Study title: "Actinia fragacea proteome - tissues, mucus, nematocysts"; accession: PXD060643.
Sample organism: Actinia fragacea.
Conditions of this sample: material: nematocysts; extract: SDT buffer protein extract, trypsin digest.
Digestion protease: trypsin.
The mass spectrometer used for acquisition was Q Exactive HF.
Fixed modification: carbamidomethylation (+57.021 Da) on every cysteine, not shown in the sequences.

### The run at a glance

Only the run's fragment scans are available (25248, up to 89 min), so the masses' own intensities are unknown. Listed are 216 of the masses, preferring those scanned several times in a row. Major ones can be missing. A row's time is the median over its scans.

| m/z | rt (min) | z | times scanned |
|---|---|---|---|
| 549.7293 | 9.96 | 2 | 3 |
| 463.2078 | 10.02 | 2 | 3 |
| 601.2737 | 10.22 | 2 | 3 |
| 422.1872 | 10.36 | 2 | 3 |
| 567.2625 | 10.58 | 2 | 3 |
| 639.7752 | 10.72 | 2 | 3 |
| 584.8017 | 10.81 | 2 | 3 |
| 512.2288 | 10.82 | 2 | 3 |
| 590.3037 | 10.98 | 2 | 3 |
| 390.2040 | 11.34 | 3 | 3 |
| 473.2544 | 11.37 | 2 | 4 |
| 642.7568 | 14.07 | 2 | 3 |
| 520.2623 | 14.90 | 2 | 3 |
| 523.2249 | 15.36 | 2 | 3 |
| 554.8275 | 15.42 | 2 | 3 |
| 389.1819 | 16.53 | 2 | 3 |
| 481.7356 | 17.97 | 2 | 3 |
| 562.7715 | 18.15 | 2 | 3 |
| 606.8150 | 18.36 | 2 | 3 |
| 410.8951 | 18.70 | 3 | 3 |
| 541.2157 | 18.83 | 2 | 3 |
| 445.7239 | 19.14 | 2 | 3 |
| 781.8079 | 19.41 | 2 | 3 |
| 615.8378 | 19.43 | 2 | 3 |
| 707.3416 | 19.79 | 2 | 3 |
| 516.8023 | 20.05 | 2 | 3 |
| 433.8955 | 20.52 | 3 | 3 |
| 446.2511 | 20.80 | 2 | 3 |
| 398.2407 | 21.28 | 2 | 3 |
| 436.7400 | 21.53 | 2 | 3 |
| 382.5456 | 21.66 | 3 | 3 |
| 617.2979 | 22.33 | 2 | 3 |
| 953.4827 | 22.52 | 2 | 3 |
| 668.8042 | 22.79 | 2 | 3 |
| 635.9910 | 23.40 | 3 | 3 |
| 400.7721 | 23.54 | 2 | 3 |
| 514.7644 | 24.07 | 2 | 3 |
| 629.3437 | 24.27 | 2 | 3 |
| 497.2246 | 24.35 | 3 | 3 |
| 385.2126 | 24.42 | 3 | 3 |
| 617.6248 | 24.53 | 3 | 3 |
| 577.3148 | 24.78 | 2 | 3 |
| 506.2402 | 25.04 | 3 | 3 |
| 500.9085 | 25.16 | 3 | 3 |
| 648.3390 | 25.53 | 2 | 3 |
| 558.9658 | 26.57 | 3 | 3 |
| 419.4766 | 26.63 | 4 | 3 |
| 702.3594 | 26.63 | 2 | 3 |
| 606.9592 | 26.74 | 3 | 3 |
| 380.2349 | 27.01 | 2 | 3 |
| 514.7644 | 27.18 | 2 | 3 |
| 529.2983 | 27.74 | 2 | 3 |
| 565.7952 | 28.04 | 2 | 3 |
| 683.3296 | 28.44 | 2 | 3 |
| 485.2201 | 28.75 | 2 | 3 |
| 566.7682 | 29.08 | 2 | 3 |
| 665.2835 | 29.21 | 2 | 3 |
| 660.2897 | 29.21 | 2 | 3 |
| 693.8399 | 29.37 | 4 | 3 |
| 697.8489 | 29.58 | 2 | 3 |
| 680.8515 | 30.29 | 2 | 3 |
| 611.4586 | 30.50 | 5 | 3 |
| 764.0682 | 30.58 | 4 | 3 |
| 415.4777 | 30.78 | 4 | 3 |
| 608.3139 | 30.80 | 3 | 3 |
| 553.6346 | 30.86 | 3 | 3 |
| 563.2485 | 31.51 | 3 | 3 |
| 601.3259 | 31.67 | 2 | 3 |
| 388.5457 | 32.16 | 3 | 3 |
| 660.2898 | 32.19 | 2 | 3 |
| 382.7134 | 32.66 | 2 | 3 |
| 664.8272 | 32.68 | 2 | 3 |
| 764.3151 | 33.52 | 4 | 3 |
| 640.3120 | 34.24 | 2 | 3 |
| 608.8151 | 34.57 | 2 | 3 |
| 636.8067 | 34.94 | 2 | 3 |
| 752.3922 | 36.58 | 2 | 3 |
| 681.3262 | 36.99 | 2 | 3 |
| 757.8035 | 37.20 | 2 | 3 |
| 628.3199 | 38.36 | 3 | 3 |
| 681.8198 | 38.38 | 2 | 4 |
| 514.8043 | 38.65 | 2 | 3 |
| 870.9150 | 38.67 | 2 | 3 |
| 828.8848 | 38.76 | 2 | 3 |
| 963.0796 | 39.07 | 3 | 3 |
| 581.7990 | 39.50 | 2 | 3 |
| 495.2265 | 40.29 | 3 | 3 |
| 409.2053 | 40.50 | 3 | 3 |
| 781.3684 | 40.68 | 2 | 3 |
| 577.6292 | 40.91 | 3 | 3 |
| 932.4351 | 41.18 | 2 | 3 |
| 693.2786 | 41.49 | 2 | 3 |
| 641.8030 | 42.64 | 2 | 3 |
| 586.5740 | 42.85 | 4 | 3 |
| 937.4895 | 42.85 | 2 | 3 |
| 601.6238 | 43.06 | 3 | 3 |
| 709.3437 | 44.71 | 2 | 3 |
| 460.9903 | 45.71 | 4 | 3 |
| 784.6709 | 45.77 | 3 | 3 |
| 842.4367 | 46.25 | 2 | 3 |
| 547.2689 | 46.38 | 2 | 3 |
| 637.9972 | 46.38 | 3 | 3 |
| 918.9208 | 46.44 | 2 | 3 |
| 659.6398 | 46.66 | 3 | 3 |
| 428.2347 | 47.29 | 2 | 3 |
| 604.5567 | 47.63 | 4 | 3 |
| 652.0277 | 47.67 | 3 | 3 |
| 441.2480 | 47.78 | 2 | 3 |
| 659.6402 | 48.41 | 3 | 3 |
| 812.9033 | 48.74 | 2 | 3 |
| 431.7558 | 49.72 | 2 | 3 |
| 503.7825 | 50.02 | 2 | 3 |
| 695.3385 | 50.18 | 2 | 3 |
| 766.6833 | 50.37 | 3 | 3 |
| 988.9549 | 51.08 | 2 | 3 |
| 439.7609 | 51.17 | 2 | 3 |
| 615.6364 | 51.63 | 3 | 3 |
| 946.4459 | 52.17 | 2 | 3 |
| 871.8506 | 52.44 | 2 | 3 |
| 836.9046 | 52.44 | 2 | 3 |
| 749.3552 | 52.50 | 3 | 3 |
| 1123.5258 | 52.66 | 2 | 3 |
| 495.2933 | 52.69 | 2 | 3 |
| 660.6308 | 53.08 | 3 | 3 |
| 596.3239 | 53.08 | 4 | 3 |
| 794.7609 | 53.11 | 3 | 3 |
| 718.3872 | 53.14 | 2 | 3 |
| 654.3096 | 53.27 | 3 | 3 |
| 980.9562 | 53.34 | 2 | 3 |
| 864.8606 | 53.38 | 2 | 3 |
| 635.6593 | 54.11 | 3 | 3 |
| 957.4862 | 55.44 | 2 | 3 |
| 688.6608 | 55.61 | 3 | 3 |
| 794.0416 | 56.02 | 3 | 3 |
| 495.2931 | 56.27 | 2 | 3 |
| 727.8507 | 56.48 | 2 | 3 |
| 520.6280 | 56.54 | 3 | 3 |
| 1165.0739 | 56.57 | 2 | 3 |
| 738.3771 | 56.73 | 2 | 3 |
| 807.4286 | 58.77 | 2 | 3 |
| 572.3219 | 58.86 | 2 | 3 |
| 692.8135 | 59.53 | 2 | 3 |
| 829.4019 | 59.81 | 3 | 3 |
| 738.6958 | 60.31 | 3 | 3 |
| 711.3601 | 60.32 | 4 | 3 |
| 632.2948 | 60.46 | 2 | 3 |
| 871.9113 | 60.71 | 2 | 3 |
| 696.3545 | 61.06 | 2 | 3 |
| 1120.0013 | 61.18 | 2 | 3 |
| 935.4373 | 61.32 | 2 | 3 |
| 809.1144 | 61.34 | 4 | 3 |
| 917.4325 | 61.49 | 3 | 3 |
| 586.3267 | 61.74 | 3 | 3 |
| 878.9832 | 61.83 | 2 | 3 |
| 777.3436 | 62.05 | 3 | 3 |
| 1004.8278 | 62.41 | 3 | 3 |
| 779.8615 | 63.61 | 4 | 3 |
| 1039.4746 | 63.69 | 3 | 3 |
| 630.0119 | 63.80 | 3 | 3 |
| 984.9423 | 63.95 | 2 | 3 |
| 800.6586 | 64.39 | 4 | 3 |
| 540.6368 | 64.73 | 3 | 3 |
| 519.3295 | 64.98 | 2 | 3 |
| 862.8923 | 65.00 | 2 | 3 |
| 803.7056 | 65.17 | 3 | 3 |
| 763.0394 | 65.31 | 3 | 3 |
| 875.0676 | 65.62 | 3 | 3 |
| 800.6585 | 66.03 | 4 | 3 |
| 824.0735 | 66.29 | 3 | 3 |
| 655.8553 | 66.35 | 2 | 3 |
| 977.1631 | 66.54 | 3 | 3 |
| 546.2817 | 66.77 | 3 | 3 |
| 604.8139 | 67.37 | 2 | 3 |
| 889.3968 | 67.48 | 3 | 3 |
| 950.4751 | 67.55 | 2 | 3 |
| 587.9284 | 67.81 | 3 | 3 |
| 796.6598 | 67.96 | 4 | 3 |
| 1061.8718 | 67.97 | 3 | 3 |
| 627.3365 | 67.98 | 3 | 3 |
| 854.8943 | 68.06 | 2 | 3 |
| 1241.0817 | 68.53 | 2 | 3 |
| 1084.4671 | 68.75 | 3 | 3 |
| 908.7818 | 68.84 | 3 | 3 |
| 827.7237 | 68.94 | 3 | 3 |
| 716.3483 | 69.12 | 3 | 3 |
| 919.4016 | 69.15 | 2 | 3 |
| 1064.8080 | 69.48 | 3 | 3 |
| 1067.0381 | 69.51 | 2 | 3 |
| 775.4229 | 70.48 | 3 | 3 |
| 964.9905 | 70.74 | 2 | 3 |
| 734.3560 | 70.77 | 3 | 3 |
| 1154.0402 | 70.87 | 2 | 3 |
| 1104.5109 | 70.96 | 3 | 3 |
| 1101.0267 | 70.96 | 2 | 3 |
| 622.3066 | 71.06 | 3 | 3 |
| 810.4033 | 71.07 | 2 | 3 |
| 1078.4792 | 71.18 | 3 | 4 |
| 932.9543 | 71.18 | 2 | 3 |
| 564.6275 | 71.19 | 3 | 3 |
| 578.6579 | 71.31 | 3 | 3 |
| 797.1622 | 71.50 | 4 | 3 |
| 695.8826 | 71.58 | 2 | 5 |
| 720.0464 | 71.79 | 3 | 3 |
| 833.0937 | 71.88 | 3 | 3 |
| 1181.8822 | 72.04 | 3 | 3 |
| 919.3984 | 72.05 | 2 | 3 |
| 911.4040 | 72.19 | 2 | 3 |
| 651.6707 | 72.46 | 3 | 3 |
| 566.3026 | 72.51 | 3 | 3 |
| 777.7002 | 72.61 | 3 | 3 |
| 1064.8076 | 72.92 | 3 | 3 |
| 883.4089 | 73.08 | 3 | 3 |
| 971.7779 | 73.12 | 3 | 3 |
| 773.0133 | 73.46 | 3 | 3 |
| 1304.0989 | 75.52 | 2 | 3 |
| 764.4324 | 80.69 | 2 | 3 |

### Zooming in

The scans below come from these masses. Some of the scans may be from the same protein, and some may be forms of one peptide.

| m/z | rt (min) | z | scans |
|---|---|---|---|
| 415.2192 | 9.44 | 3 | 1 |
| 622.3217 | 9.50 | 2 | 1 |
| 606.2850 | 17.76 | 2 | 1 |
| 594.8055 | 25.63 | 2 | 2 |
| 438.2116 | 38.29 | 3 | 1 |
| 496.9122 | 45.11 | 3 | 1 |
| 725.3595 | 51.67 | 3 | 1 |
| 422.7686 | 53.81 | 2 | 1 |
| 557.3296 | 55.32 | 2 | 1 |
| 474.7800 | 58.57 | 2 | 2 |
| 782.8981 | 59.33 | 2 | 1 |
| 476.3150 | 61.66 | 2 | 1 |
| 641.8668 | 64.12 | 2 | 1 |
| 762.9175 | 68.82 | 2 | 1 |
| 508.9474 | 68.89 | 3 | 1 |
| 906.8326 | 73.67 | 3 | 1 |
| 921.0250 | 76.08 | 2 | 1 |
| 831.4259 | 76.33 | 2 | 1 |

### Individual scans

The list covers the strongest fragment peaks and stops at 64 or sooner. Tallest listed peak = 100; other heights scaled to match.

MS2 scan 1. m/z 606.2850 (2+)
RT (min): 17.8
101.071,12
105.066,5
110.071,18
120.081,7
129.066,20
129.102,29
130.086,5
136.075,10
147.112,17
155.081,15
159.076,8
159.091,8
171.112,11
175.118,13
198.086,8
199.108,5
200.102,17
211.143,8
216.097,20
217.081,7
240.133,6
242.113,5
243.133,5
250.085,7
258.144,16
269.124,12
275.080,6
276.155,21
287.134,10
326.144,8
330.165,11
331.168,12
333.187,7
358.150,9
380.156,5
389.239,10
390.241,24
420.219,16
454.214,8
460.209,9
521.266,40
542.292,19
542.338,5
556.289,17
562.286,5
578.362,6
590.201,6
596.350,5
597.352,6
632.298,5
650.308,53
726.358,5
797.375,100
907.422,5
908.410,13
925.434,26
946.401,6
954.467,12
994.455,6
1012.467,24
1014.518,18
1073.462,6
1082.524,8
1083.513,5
Fragment matches: -
Best candidate: no peptide assigned

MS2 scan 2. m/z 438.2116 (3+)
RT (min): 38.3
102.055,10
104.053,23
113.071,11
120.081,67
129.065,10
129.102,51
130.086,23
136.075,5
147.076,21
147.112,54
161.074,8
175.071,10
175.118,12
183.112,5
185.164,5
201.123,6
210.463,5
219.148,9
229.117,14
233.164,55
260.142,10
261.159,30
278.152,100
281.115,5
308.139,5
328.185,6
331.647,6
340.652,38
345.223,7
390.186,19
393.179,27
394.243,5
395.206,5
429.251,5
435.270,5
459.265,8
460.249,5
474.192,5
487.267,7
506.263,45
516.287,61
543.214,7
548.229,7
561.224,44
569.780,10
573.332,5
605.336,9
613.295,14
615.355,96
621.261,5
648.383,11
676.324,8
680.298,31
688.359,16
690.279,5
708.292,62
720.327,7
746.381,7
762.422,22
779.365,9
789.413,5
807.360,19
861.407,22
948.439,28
Fragment matches: -
Best candidate: unknown

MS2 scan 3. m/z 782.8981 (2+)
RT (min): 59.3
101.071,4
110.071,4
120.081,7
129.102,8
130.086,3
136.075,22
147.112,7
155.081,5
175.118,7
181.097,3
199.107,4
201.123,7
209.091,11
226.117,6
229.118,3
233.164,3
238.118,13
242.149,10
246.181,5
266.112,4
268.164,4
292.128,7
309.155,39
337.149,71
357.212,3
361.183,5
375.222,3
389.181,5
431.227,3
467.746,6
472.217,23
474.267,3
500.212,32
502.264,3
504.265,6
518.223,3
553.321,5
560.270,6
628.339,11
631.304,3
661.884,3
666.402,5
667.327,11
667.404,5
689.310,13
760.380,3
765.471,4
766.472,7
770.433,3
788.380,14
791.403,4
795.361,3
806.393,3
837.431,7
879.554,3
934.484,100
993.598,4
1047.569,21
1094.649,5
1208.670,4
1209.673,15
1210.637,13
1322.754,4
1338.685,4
Fragment matches:
- 934.48: y8
- 337.15: b4-H2O
- 500.21: b5-H2O
- 136.08: Y immonium
- 1047.57: y9
- 1210.64: y10
- 689.31: internal PGIYEE
- 209.09: b2-H2O
- 667.33: y5
- 129.10: y1-H2O
- 147.11: y1
- 292.13: internal GAY
- 837.43: y7
- 201.12: internal EV-CO
- 560.27: internal PGIYE
- 226.12: internal PGA
- 504.27: y4
- 467.75: y8^2
- 389.18: internal PGAY
- 246.18: y2
- 155.08: internal PG
- 268.16: internal LPG
- 1338.69: y12
- 199.11: a2
- 266.11: b3-H2O
- 375.22: y3
- 502.26: internal PGAYL
- 631.30: b6
- 431.23: internal YLPG
- 518.22: b5
- 229.12: internal EV
- 357.21: y3-H2O
- 130.09: y1-NH3
Best candidate: EPGAYLPGIYEEVK (0.99)
Protein: Major vault protein (LOC116291279, A0A6P8HEW9, Actinia tenebrosa)
Likely interfering peptide: AGIIDTNLVLHQLR [z=2] - y1 175.12, b3 242.15, y4 553.32, y5 666.40, y6 765.47, y10 1208.67

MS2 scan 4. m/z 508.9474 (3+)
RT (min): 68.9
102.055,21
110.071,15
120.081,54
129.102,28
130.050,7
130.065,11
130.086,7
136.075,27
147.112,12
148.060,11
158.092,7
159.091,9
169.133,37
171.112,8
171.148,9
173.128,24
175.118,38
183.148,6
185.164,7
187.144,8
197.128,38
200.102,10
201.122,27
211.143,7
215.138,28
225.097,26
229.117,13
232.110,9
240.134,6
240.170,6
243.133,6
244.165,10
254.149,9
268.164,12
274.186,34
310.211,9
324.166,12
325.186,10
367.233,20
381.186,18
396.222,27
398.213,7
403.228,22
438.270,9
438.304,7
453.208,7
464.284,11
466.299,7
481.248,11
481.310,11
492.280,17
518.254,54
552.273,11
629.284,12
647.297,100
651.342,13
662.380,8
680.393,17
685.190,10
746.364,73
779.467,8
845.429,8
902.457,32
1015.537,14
Fragment matches:
- 647.30: y5
- 746.36: y6
- 518.25: y4
- 197.13: internal PV
- 175.12: y1
- 169.13: internal PV-CO
- 274.19: y2
- 902.46: y8
- 215.14: a2
- 201.12: internal VE-CO
- 403.23: y3
- 102.06: a1
- 367.23: internal PVLG
- 492.28: b5-H2O
- 680.39: b7
- 1015.54: y9
- 229.12: internal VE
- 268.16: internal APV
- 629.28: y5-H2O
- 310.21: internal PVL
- 845.43: y7
- 779.47: b8
- 662.38: b7-H2O
- 171.11: internal LG
- 158.09: y1-NH3
- 466.30: internal PVLGV
- 243.13: b2
Best candidate: EIAPVLGVVEDEVR (0.99)
Protein: Nicotinate phosphoribosyltransferase (LOC116290418, A0A6P8HA28, Actinia tenebrosa)

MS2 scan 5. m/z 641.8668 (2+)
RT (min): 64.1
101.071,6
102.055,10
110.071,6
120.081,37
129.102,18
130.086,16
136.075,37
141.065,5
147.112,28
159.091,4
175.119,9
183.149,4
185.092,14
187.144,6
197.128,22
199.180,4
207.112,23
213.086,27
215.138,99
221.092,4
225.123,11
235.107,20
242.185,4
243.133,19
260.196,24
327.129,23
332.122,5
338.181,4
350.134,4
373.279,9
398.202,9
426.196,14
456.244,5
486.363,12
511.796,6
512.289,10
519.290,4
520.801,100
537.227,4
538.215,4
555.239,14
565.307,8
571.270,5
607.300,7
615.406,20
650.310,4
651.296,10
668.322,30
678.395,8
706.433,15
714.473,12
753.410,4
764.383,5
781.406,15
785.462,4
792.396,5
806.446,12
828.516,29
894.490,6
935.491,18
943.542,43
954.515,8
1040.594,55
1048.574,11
Fragment matches:
- 520.80: y9^2
- 215.14: a2
- 1040.59: y9
- 943.54: y8
- 668.32: b6
- 828.52: y7
- 147.11: y1
- 213.09: internal PD
- 260.20: y2
- 327.13: internal PDN
- 615.41: y5
- 243.13: b2
- 129.10: y1-H2O
- 130.09: y1-NH3
- 185.09: internal PD-CO
- 426.20: internal PDNV
- 555.24: internal PDNVE
- 714.47: y6
- 486.36: y4
- 225.12: b2-H2O
- 651.30: b6-NH3
- 512.29: y9-NH3^2
- 102.06: a1
- 373.28: y3
- 511.80: y9-H2O^2
- 456.24: internal NVEL
- 650.31: b6-H2O
- 242.19: y2-H2O
Best candidate: ELPDNVELILK (0.99)
Protein: Major vault protein (LOC116291279, A0A6P8HEW9, Actinia tenebrosa)

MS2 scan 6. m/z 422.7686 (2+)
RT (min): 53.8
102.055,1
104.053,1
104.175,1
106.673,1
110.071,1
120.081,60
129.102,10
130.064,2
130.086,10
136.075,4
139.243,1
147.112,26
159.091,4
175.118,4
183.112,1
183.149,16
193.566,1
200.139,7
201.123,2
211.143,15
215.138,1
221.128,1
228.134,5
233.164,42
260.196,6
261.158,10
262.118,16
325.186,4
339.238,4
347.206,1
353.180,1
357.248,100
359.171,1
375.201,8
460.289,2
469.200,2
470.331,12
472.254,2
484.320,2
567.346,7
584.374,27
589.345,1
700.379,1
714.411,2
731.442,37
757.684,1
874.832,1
Fragment matches:
- 357.25: y3
- 120.08: F immonium
- 233.16: a2
- 731.44: y6
- 584.37: y5
- 147.11: y1
- 262.12: internal FN
- 183.15: internal IP-CO
- 211.14: internal IP
- 470.33: y4
- 130.09: y1-NH3
- 129.10: y1-H2O
- 261.16: b2
- 375.20: b3
- 200.14: internal NI-CO
- 567.35: y5-NH3
- 260.20: y2
- 228.13: internal NI
- 325.19: internal NIP
- 339.24: y3-H2O
- 472.25: internal FNIP
- 714.41: y6-NH3
- 347.21: a3
Best candidate: LFNIPIK (0.99)
Protein: Nicotinate phosphoribosyltransferase (LOC116290418, A0A6P8HA28, Actinia tenebrosa)

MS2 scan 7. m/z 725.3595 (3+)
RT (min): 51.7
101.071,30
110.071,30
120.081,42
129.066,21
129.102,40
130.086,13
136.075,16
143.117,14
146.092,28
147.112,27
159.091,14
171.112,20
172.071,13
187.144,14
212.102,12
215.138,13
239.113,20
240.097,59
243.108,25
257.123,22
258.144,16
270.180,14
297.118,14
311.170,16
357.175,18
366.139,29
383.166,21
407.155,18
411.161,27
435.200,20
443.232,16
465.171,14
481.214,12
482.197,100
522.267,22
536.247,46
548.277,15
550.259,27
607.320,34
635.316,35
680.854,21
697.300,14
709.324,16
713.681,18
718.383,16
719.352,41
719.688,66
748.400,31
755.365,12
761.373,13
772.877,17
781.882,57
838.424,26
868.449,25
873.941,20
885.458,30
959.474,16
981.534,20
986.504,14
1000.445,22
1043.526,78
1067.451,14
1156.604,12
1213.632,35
Fragment matches:
- 482.20: b5-NH3
- 1043.53: y9
- 719.69: prec-NH3^3
- 240.10: b2-NH3
- 781.88: y14^2
- 536.25: y4
- 120.08: F immonium
- 719.35: prec-H2O^3
- 129.10: y1-H2O
- 635.32: y5
- 1213.63: y11
- 607.32: y11^2
- 748.40: y6
- 101.07: a1
- 110.07: H immonium
- 885.46: y7
- 147.11: y1
- 411.16: b4-NH3
- 838.42: y15^2
- 243.11: internal GNA
- 522.27: y9^2
- 1000.45: b10-H2O
- 257.12: b2
- 680.85: y12^2
- 873.94: y16^2
- 239.11: b2-H2O
- 435.20: y3
- 171.11: internal GI
- 407.16: internal DSFG
- 772.88: y14-H2O^2
- 443.23: y7^2
- 709.32: b7-H2O
- 258.14: y2-NH3
- 959.47: y18^2
- 986.50: y8
- 297.12: b3-NH3
- 143.12: internal GI-CO
- 130.09: y1-NH3
- 761.37: b15-H2O^2
- 172.07: internal GN
- 1156.60: y10
- 481.21: b5-H2O
Best candidate: QQGNAIDSFGIGTHLVTCQK (0.99)
Protein: Nicotinate phosphoribosyltransferase (LOC116290418, A0A6P8HA28, Actinia tenebrosa)

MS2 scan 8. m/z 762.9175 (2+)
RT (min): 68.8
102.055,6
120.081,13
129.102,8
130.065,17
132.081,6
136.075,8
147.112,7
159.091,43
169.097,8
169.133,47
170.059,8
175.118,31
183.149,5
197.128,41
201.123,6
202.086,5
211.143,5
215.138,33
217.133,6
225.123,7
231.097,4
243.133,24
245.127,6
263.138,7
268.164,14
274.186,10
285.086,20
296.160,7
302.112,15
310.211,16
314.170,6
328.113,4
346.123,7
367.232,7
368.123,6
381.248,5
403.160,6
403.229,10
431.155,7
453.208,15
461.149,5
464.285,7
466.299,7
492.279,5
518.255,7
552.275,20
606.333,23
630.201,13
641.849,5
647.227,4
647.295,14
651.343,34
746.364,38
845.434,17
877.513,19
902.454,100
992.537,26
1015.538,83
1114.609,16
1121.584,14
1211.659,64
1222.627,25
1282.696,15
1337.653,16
The same neutral mass as scan 4, in a different charge state and at about the same time. Recurring here: that scan's y2, y3, y4, y5, y6, y7, y8 and y9.
Fragment matches:
- 902.45: y8
- 1015.54: y9
- 1211.66: y11
- 169.13: internal PV-CO
- 197.13: internal PV
- 746.36: y6
- 215.14: a2
- 175.12: y1
- 243.13: b2
- 606.33: y11^2
- 845.43: y7
- 1114.61: y10
- 310.21: internal PVL
- 1282.70: y12
- 268.16: internal APV
- 647.30: y5
- 403.23: y3
- 274.19: y2
- 169.10: internal AP
- 296.16: b3-H2O
- 367.23: internal PVLG
- 466.30: internal PVLGV
- 225.12: b2-H2O
- 518.26: y4
- 102.06: a1
- 314.17: b3
- 641.85: y12^2
- 381.25: internal IAPV
- 492.28: b5-H2O
Best candidate: EIAPVLGVVEDEVR (0.99)
Protein: Nicotinate phosphoribosyltransferase (LOC116290418, A0A6P8HA28, Actinia tenebrosa)

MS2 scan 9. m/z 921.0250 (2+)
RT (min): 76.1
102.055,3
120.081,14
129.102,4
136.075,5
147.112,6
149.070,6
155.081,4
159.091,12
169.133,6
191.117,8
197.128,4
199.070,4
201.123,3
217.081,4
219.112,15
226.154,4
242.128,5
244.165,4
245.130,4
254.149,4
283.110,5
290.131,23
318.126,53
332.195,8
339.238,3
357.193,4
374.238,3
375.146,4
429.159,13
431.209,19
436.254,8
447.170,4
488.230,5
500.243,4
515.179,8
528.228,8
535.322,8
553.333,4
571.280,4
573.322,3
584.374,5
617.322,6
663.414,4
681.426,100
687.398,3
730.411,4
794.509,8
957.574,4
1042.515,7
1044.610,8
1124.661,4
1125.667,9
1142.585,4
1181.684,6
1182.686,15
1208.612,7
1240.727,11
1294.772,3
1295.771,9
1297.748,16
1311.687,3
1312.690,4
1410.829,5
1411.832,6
Fragment matches:
- 681.43: y6
- 318.13: b2
- 290.13: a2
- 431.21: b3
- 1297.75: y12
- 159.09: W immonium
- 1240.73: y11
- 1125.67: y10-H2O
- 794.51: y7
- 436.25: internal PPIQ
- 1044.61: y9
- 535.32: internal PPIQV
- 147.11: y1
- 169.13: internal PV-CO
- 1411.83: y13 M+1
- 1410.83: y13
- 136.08: Y immonium
- 584.37: y5
- 957.57: y8
- 129.10: y1-H2O
- 155.08: internal GP
- 254.15: internal GPV
- 245.13: internal MI
- 197.13: internal PV
- 374.24: y3
Best candidate: WMILGPVSYIPPIQVK (0.99)
Protein: Major vault protein (LOC116291279, A0A6P8HEW9, Actinia tenebrosa)

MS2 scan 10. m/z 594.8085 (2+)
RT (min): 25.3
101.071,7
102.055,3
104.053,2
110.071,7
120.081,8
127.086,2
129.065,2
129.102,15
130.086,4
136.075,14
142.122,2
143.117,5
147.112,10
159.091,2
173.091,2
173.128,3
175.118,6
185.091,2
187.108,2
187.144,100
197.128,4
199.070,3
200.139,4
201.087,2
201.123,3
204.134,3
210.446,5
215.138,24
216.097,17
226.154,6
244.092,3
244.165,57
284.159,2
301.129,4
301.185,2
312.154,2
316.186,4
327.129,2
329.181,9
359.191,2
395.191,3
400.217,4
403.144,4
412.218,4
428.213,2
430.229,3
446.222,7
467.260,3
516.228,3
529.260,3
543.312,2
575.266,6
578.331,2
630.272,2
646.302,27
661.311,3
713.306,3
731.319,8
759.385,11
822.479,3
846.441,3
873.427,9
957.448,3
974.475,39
Fragment matches:
- 187.14: a2
- 244.17: y2
- 974.48: y9
- 646.30: y6
- 215.14: b2
- 216.10: internal TN
- 129.10: y1-H2O
- 759.39: y7
- 147.11: y1
- 873.43: y8
- 329.18: internal ITN
- 446.22: y4
- 575.27: y5
- 226.15: y2-H2O
- 412.22: b4-H2O
- 400.22: internal TNIA
- 130.09: y1-NH3
- 316.19: b3
- 197.13: b2-H2O
- 403.14: internal AESD
- 102.06: E immonium
- 957.45: y9-NH3
- 430.23: b4
- 543.31: b5
- 173.09: internal AE-CO
- 359.19: y3
- 428.21: y4-H2O
- 201.09: internal AE
Best candidate: TITNIAESDPK (0.99)
Protein: Major vault protein (LOC116291279, A0A6P8HEW9, Actinia tenebrosa)

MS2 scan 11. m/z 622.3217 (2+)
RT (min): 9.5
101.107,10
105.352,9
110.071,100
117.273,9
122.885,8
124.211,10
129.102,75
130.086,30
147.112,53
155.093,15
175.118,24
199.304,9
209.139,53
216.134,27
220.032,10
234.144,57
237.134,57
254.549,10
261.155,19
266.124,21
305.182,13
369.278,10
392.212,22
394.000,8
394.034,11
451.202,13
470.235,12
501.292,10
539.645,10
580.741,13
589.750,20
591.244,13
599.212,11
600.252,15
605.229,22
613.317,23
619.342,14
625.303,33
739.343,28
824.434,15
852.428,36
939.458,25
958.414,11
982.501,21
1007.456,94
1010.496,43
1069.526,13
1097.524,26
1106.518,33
Fragment matches:
- 129.10: y1-H2O
- 234.14: y2
- 147.11: y1
- 1010.50: b11
- 852.43: b9
- 625.30: b6
- 130.09: y1-NH3
- 739.34: b8
- 216.13: y2-H2O
- 1097.52: b12
- 939.46: b10
- 613.32: prec-H2O^2
- 392.21: y4
- 982.50: a11
- 824.43: a9
- 619.34: y7
- 305.18: y3
- 1069.53: y12-H2O
- 470.24: b10^2
- 101.11: K immonium
Best candidate: RAQGPDGGLSASK (0.99)
Protein: Nicotinate phosphoribosyltransferase (LOC116290418, A0A6P8HA28, Actinia tenebrosa)

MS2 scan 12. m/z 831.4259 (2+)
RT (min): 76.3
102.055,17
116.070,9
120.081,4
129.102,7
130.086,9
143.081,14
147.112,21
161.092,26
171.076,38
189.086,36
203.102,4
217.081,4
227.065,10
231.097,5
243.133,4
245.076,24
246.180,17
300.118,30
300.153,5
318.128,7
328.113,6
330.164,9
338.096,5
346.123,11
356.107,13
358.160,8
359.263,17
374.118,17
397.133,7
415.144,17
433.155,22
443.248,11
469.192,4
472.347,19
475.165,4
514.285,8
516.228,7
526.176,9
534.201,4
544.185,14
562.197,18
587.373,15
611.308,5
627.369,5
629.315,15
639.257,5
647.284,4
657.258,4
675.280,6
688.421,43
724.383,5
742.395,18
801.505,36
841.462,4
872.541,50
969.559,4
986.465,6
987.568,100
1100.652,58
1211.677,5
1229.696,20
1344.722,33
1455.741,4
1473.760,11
Fragment matches:
- 987.57: y9
- 1100.65: y10
- 872.54: y8
- 688.42: y6
- 171.08: b2-H2O
- 189.09: b2
- 801.51: y7
- 1344.72: y12
- 300.12: b3-H2O
- 161.09: a2
- 245.08: internal ED
- 433.16: b4
- 147.11: y1
- 1229.70: y11
- 472.35: y4
- 562.20: b5
- 246.18: y2
- 415.14: b4-H2O
- 102.06: E immonium
- 374.12: internal EDE
- 359.26: y3
- 587.37: y5
- 544.19: b5-H2O
- 356.11: internal EDE-H2O
- 346.12: internal TED
- 1473.76: y13
- 443.25: internal LTDL
- 227.07: internal ED-H2O
- 330.16: internal LTD
- 130.09: y1-NH3
- 358.16: internal DEL
- 318.13: b3
- 129.10: y1-H2O
- 328.11: internal TED-H2O
- 675.28: b6
- 231.10: internal TE
- 300.15: internal LDA
- 1211.68: y11-H2O
- 969.56: y9-H2O
- 217.08: internal TD
- 534.20: a5
- 475.17: internal TEDE
- 243.13: internal EL
- 647.28: a6
- 1455.74: y13-H2O
- 203.10: internal TE-CO
Best candidate: STEDELDALTDLLVK (0.99)
Protein: Zyxin (LOC116286839, A0A6P8H1K7, Actinia tenebrosa)

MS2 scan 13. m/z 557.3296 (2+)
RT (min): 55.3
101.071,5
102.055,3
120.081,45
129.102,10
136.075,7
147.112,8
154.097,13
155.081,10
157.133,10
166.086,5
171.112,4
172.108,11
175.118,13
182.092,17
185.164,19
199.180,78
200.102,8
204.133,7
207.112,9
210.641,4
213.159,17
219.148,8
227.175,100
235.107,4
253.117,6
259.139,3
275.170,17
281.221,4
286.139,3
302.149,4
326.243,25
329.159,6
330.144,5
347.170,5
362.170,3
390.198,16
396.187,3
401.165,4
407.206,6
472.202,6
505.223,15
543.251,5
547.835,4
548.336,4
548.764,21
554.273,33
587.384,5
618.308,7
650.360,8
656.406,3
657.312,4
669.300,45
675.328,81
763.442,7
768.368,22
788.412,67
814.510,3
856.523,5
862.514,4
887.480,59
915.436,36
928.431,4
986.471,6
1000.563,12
Fragment matches:
- 227.18: b2
- 675.33: y7
- 199.18: a2
- 788.41: y8
- 887.48: y9
- 326.24: b3
- 185.16: internal LV-CO
- 275.17: y3
- 213.16: internal LV
- 390.20: y4
- 505.22: y5
- 1000.56: y10
- 129.10: y1-H2O
- 147.11: y1
- 618.31: y6
- 204.13: y2
- 329.16: y7-H2O^2
- 253.12: y5^2
- 657.31: y7-H2O
- 171.11: internal LG
- 401.17: internal GLDD
- 286.14: internal GLD
Best candidate: ILVLGLDDAGK (0.99)
Protein: ADP-ribosylation factor-like protein 3 (LOC116303450, A0A6P8IR22, Actinia tenebrosa)

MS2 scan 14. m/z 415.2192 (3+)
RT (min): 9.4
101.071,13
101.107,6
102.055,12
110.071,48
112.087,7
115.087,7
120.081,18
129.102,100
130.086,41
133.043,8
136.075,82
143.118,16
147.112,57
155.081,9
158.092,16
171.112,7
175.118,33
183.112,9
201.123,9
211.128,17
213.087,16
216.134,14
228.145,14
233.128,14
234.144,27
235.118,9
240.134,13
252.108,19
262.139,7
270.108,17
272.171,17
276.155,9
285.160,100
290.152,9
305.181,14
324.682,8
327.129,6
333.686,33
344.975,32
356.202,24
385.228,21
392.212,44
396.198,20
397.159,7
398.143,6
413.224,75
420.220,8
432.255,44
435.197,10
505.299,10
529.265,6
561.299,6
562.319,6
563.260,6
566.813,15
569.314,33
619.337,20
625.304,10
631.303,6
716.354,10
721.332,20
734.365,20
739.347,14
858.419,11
The same neutral mass as scan 11, in a different charge state and at about the same time. Shared peaks include that scan's b6, b8, y1, y2, y3, y4 and y7.
Fragment matches:
- 129.10: y1-H2O
- 413.22: b4
- 147.11: y1
- 392.21: y4
- 130.09: y1-NH3
- 234.14: y2
- 356.20: b3
- 385.23: a4
- 721.33: b8-H2O
- 734.37: y8
- 396.20: b4-NH3
- 619.34: y7
- 270.11: internal GPD
- 305.18: y3
- 739.35: b8
- 228.15: b2
- 216.13: y2-H2O
- 101.07: Q immonium
- 625.30: b6
- 505.30: y5
- 716.35: y8-H2O
- 112.09: R-NH3 immonium
- 562.32: y6
- 327.13: internal GPDG
- 101.11: K immonium
Best candidate: RAQGPDGGLSASK (0.99)
Protein: Nicotinate phosphoribosyltransferase (LOC116290418, A0A6P8HA28, Actinia tenebrosa)

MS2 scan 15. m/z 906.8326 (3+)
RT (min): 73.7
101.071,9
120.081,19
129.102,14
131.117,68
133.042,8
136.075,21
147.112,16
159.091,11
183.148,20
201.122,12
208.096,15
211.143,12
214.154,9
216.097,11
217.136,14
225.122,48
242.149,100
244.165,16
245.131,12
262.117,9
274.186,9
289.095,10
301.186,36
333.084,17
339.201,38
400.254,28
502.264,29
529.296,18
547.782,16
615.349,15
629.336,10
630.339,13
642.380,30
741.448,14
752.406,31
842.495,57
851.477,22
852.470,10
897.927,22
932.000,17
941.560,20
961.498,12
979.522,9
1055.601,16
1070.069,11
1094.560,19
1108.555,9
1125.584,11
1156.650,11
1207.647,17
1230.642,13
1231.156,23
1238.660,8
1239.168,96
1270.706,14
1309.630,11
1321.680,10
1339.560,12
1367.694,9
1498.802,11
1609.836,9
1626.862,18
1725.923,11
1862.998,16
Fragment matches:
- 242.15: b2
- 1239.17: y22^2
- 225.12: b2-NH3
- 339.20: b3
- 301.19: y3
- 752.41: internal PLQYIH
- 502.26: internal PLQY
- 400.25: y4
- 136.08: Y immonium
- 941.56: y9
- 183.15: internal PL-CO
- 1626.86: y15
- 529.30: y5
- 932.00: y17^2
- 244.17: y2
- 147.11: y1
- 1055.60: y10
- 1863.00: y17
- 615.35: internal PLQYI
- 1270.71: y12
- 129.10: y1-H2O
- 1230.64: y22-NH3^2
- 201.12: internal TV
- 211.14: internal PL
- 1125.58: y20-NH3^2
- 216.10: internal NT
- 1498.80: y14
- 1725.92: y16
- 1156.65: y11
- 1070.07: y19^2
- 214.15: a2
- 101.07: Q immonium
- 1609.84: y15-NH3
Best candidate: IQPLQYIHVQDLNTNITVVEVGPK (0.99)
Protein: Major vault protein (LOC116291279, A0A6P8HEW9, Actinia tenebrosa)

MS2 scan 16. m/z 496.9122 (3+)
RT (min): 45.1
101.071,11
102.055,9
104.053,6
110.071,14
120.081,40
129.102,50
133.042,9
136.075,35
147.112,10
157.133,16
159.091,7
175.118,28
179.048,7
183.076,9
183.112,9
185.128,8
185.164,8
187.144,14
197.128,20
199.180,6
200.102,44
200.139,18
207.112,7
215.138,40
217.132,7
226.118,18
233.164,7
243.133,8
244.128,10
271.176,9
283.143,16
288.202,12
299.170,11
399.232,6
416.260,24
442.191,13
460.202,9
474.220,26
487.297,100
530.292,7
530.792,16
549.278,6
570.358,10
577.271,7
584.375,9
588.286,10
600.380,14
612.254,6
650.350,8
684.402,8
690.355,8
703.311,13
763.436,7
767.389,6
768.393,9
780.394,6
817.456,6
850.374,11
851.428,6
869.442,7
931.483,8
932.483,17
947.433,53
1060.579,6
Fragment matches:
- 947.43: y7
- 120.08: F immonium
- 175.12: y1
- 474.22: y7^2
- 226.12: b3-H2O
- 110.07: H immonium
- 703.31: y5
- 101.07: Q immonium
- 299.17: internal VAQ
- 850.37: y6
- 244.13: b3
- 588.29: y4
- 102.06: E immonium
Best candidate: GSVAQVPFDEFHR (0.99)
Protein: Major vault protein (LOC116291279, A0A6P8HEW9, Actinia tenebrosa)

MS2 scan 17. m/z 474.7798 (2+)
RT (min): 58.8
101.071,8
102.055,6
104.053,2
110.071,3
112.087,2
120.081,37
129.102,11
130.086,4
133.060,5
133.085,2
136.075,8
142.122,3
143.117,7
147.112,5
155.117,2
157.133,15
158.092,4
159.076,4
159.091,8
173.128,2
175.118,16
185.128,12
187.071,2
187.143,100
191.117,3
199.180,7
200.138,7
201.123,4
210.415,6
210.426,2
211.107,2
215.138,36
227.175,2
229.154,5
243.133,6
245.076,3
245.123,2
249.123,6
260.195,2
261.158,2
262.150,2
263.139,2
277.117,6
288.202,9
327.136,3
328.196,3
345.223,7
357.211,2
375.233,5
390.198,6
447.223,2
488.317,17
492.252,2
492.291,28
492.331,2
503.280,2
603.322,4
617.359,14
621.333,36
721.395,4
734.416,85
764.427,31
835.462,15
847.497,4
Fragment matches:
- 187.14: a2
- 734.42: y6
- 120.08: F immonium
- 215.14: b2
- 621.33: y5
- 492.29: y4
- 175.12: y1
- 288.20: y2
- 345.22: y3
- 199.18: internal LL-CO
- 102.06: E immonium
- 243.13: internal LE
- 249.12: internal EF-CO
- 277.12: internal EF
- 390.20: internal LEF
- 158.09: y1-NH3
- 847.50: y7
- 603.32: y5-H2O
- 328.20: y3-NH3
- 227.18: internal LL
- 447.22: internal LEFG
- 112.09: R-NH3 immonium
Best candidate: TLLEFGLR (0.99)
Protein: Nicotinate phosphoribosyltransferase (LOC116290418, A0A6P8HA28, Actinia tenebrosa)
Likely interfering peptide: LAFELLSR [z=2] - b2 185.13, y2 262.15, y3 375.23, y4 488.32, y5 617.36, y6 764.43, y7 835.46

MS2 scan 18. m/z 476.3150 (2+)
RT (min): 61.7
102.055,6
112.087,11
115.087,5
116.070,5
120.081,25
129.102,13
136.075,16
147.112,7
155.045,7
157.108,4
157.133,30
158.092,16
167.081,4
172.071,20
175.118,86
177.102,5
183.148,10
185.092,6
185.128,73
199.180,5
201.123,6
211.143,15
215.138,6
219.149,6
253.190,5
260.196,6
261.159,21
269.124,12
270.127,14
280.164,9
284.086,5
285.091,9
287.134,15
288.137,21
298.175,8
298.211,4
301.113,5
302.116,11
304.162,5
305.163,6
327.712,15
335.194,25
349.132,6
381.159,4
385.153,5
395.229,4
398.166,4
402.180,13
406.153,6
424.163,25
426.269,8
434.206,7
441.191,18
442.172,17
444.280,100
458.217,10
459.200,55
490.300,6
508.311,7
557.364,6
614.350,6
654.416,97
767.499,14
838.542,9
Fragment matches:
- 444.28: y4
- 654.42: y6
- 185.13: b2
- 157.13: a2
- 327.71: y6^2
- 767.50: y7
- 129.10: y1-H2O
- 280.16: internal LPS-H2O
- 838.54: y8
- 298.18: internal LPS
- 426.27: y4-H2O
- 508.31: internal PLPSL
- 147.11: y1
- 557.36: y5
- 260.20: y2
- 395.23: internal PLPS
- 298.21: b3
Best candidate: IAIPLPSLK (0.99)
Protein: Nicotinate phosphoribosyltransferase (LOC116290418, A0A6P8HA28, Actinia tenebrosa)

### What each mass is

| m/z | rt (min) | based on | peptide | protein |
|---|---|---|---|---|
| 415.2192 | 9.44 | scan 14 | RAQGPDGGLSASK | Nicotinate phosphoribosyltransferase (A0A6P8HA28) |
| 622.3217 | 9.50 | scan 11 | RAQGPDGGLSASK | Nicotinate phosphoribosyltransferase (A0A6P8HA28) |
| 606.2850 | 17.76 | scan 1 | unknown | - |
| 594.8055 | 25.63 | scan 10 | TITNIAESDPK | Major vault protein (A0A6P8HEW9) |
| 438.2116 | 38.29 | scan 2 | unknown | - |
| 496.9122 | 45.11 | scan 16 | GSVAQVPFDEFHR | Major vault protein (A0A6P8HEW9) |
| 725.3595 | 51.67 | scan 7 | QQGNAIDSFGIGTHLVTCQK | Nicotinate phosphoribosyltransferase (A0A6P8HA28) |
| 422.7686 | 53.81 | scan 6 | LFNIPIK | Nicotinate phosphoribosyltransferase (A0A6P8HA28) |
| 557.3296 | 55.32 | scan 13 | ILVLGLDDAGK | ADP-ribosylation factor-like protein 3 (A0A6P8IR22) |
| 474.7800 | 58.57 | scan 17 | TLLEFGLR | Nicotinate phosphoribosyltransferase (A0A6P8HA28) |
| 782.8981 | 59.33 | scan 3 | EPGAYLPGIYEEVK | Major vault protein (A0A6P8HEW9) |
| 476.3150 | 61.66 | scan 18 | IAIPLPSLK | Nicotinate phosphoribosyltransferase (A0A6P8HA28) |
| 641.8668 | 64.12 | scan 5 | ELPDNVELILK | Major vault protein (A0A6P8HEW9) |
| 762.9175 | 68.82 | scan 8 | EIAPVLGVVEDEVR | Nicotinate phosphoribosyltransferase (A0A6P8HA28) |
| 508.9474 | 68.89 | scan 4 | EIAPVLGVVEDEVR | Nicotinate phosphoribosyltransferase (A0A6P8HA28) |
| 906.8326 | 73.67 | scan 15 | IQPLQYIHVQDLNTNITVVEVGPK | Major vault protein (A0A6P8HEW9) |
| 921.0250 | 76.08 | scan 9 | WMILGPVSYIPPIQVK | Major vault protein (A0A6P8HEW9) |
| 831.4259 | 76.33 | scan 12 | STEDELDALTDLLVK | Zyxin (A0A6P8H1K7) |

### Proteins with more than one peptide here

- Scans 3, 5, 9, 10, 15 and 16: 6 peptides of Major vault protein (LOC116291279, A0A6P8HEW9, Actinia tenebrosa). These scans cover residues 7-30, 199-212, 356-371, 418-428, 586-598 and 801-811 of its 850 residues.
- Scans 4, 6, 7, 8, 11, 14, 17 and 18: 6 peptides of Nicotinate phosphoribosyltransferase (LOC116290418, A0A6P8HA28, Actinia tenebrosa). These scans cover residues 159-179, 197-203, 247-260, 363-382 and 479-487 of its 539 residues.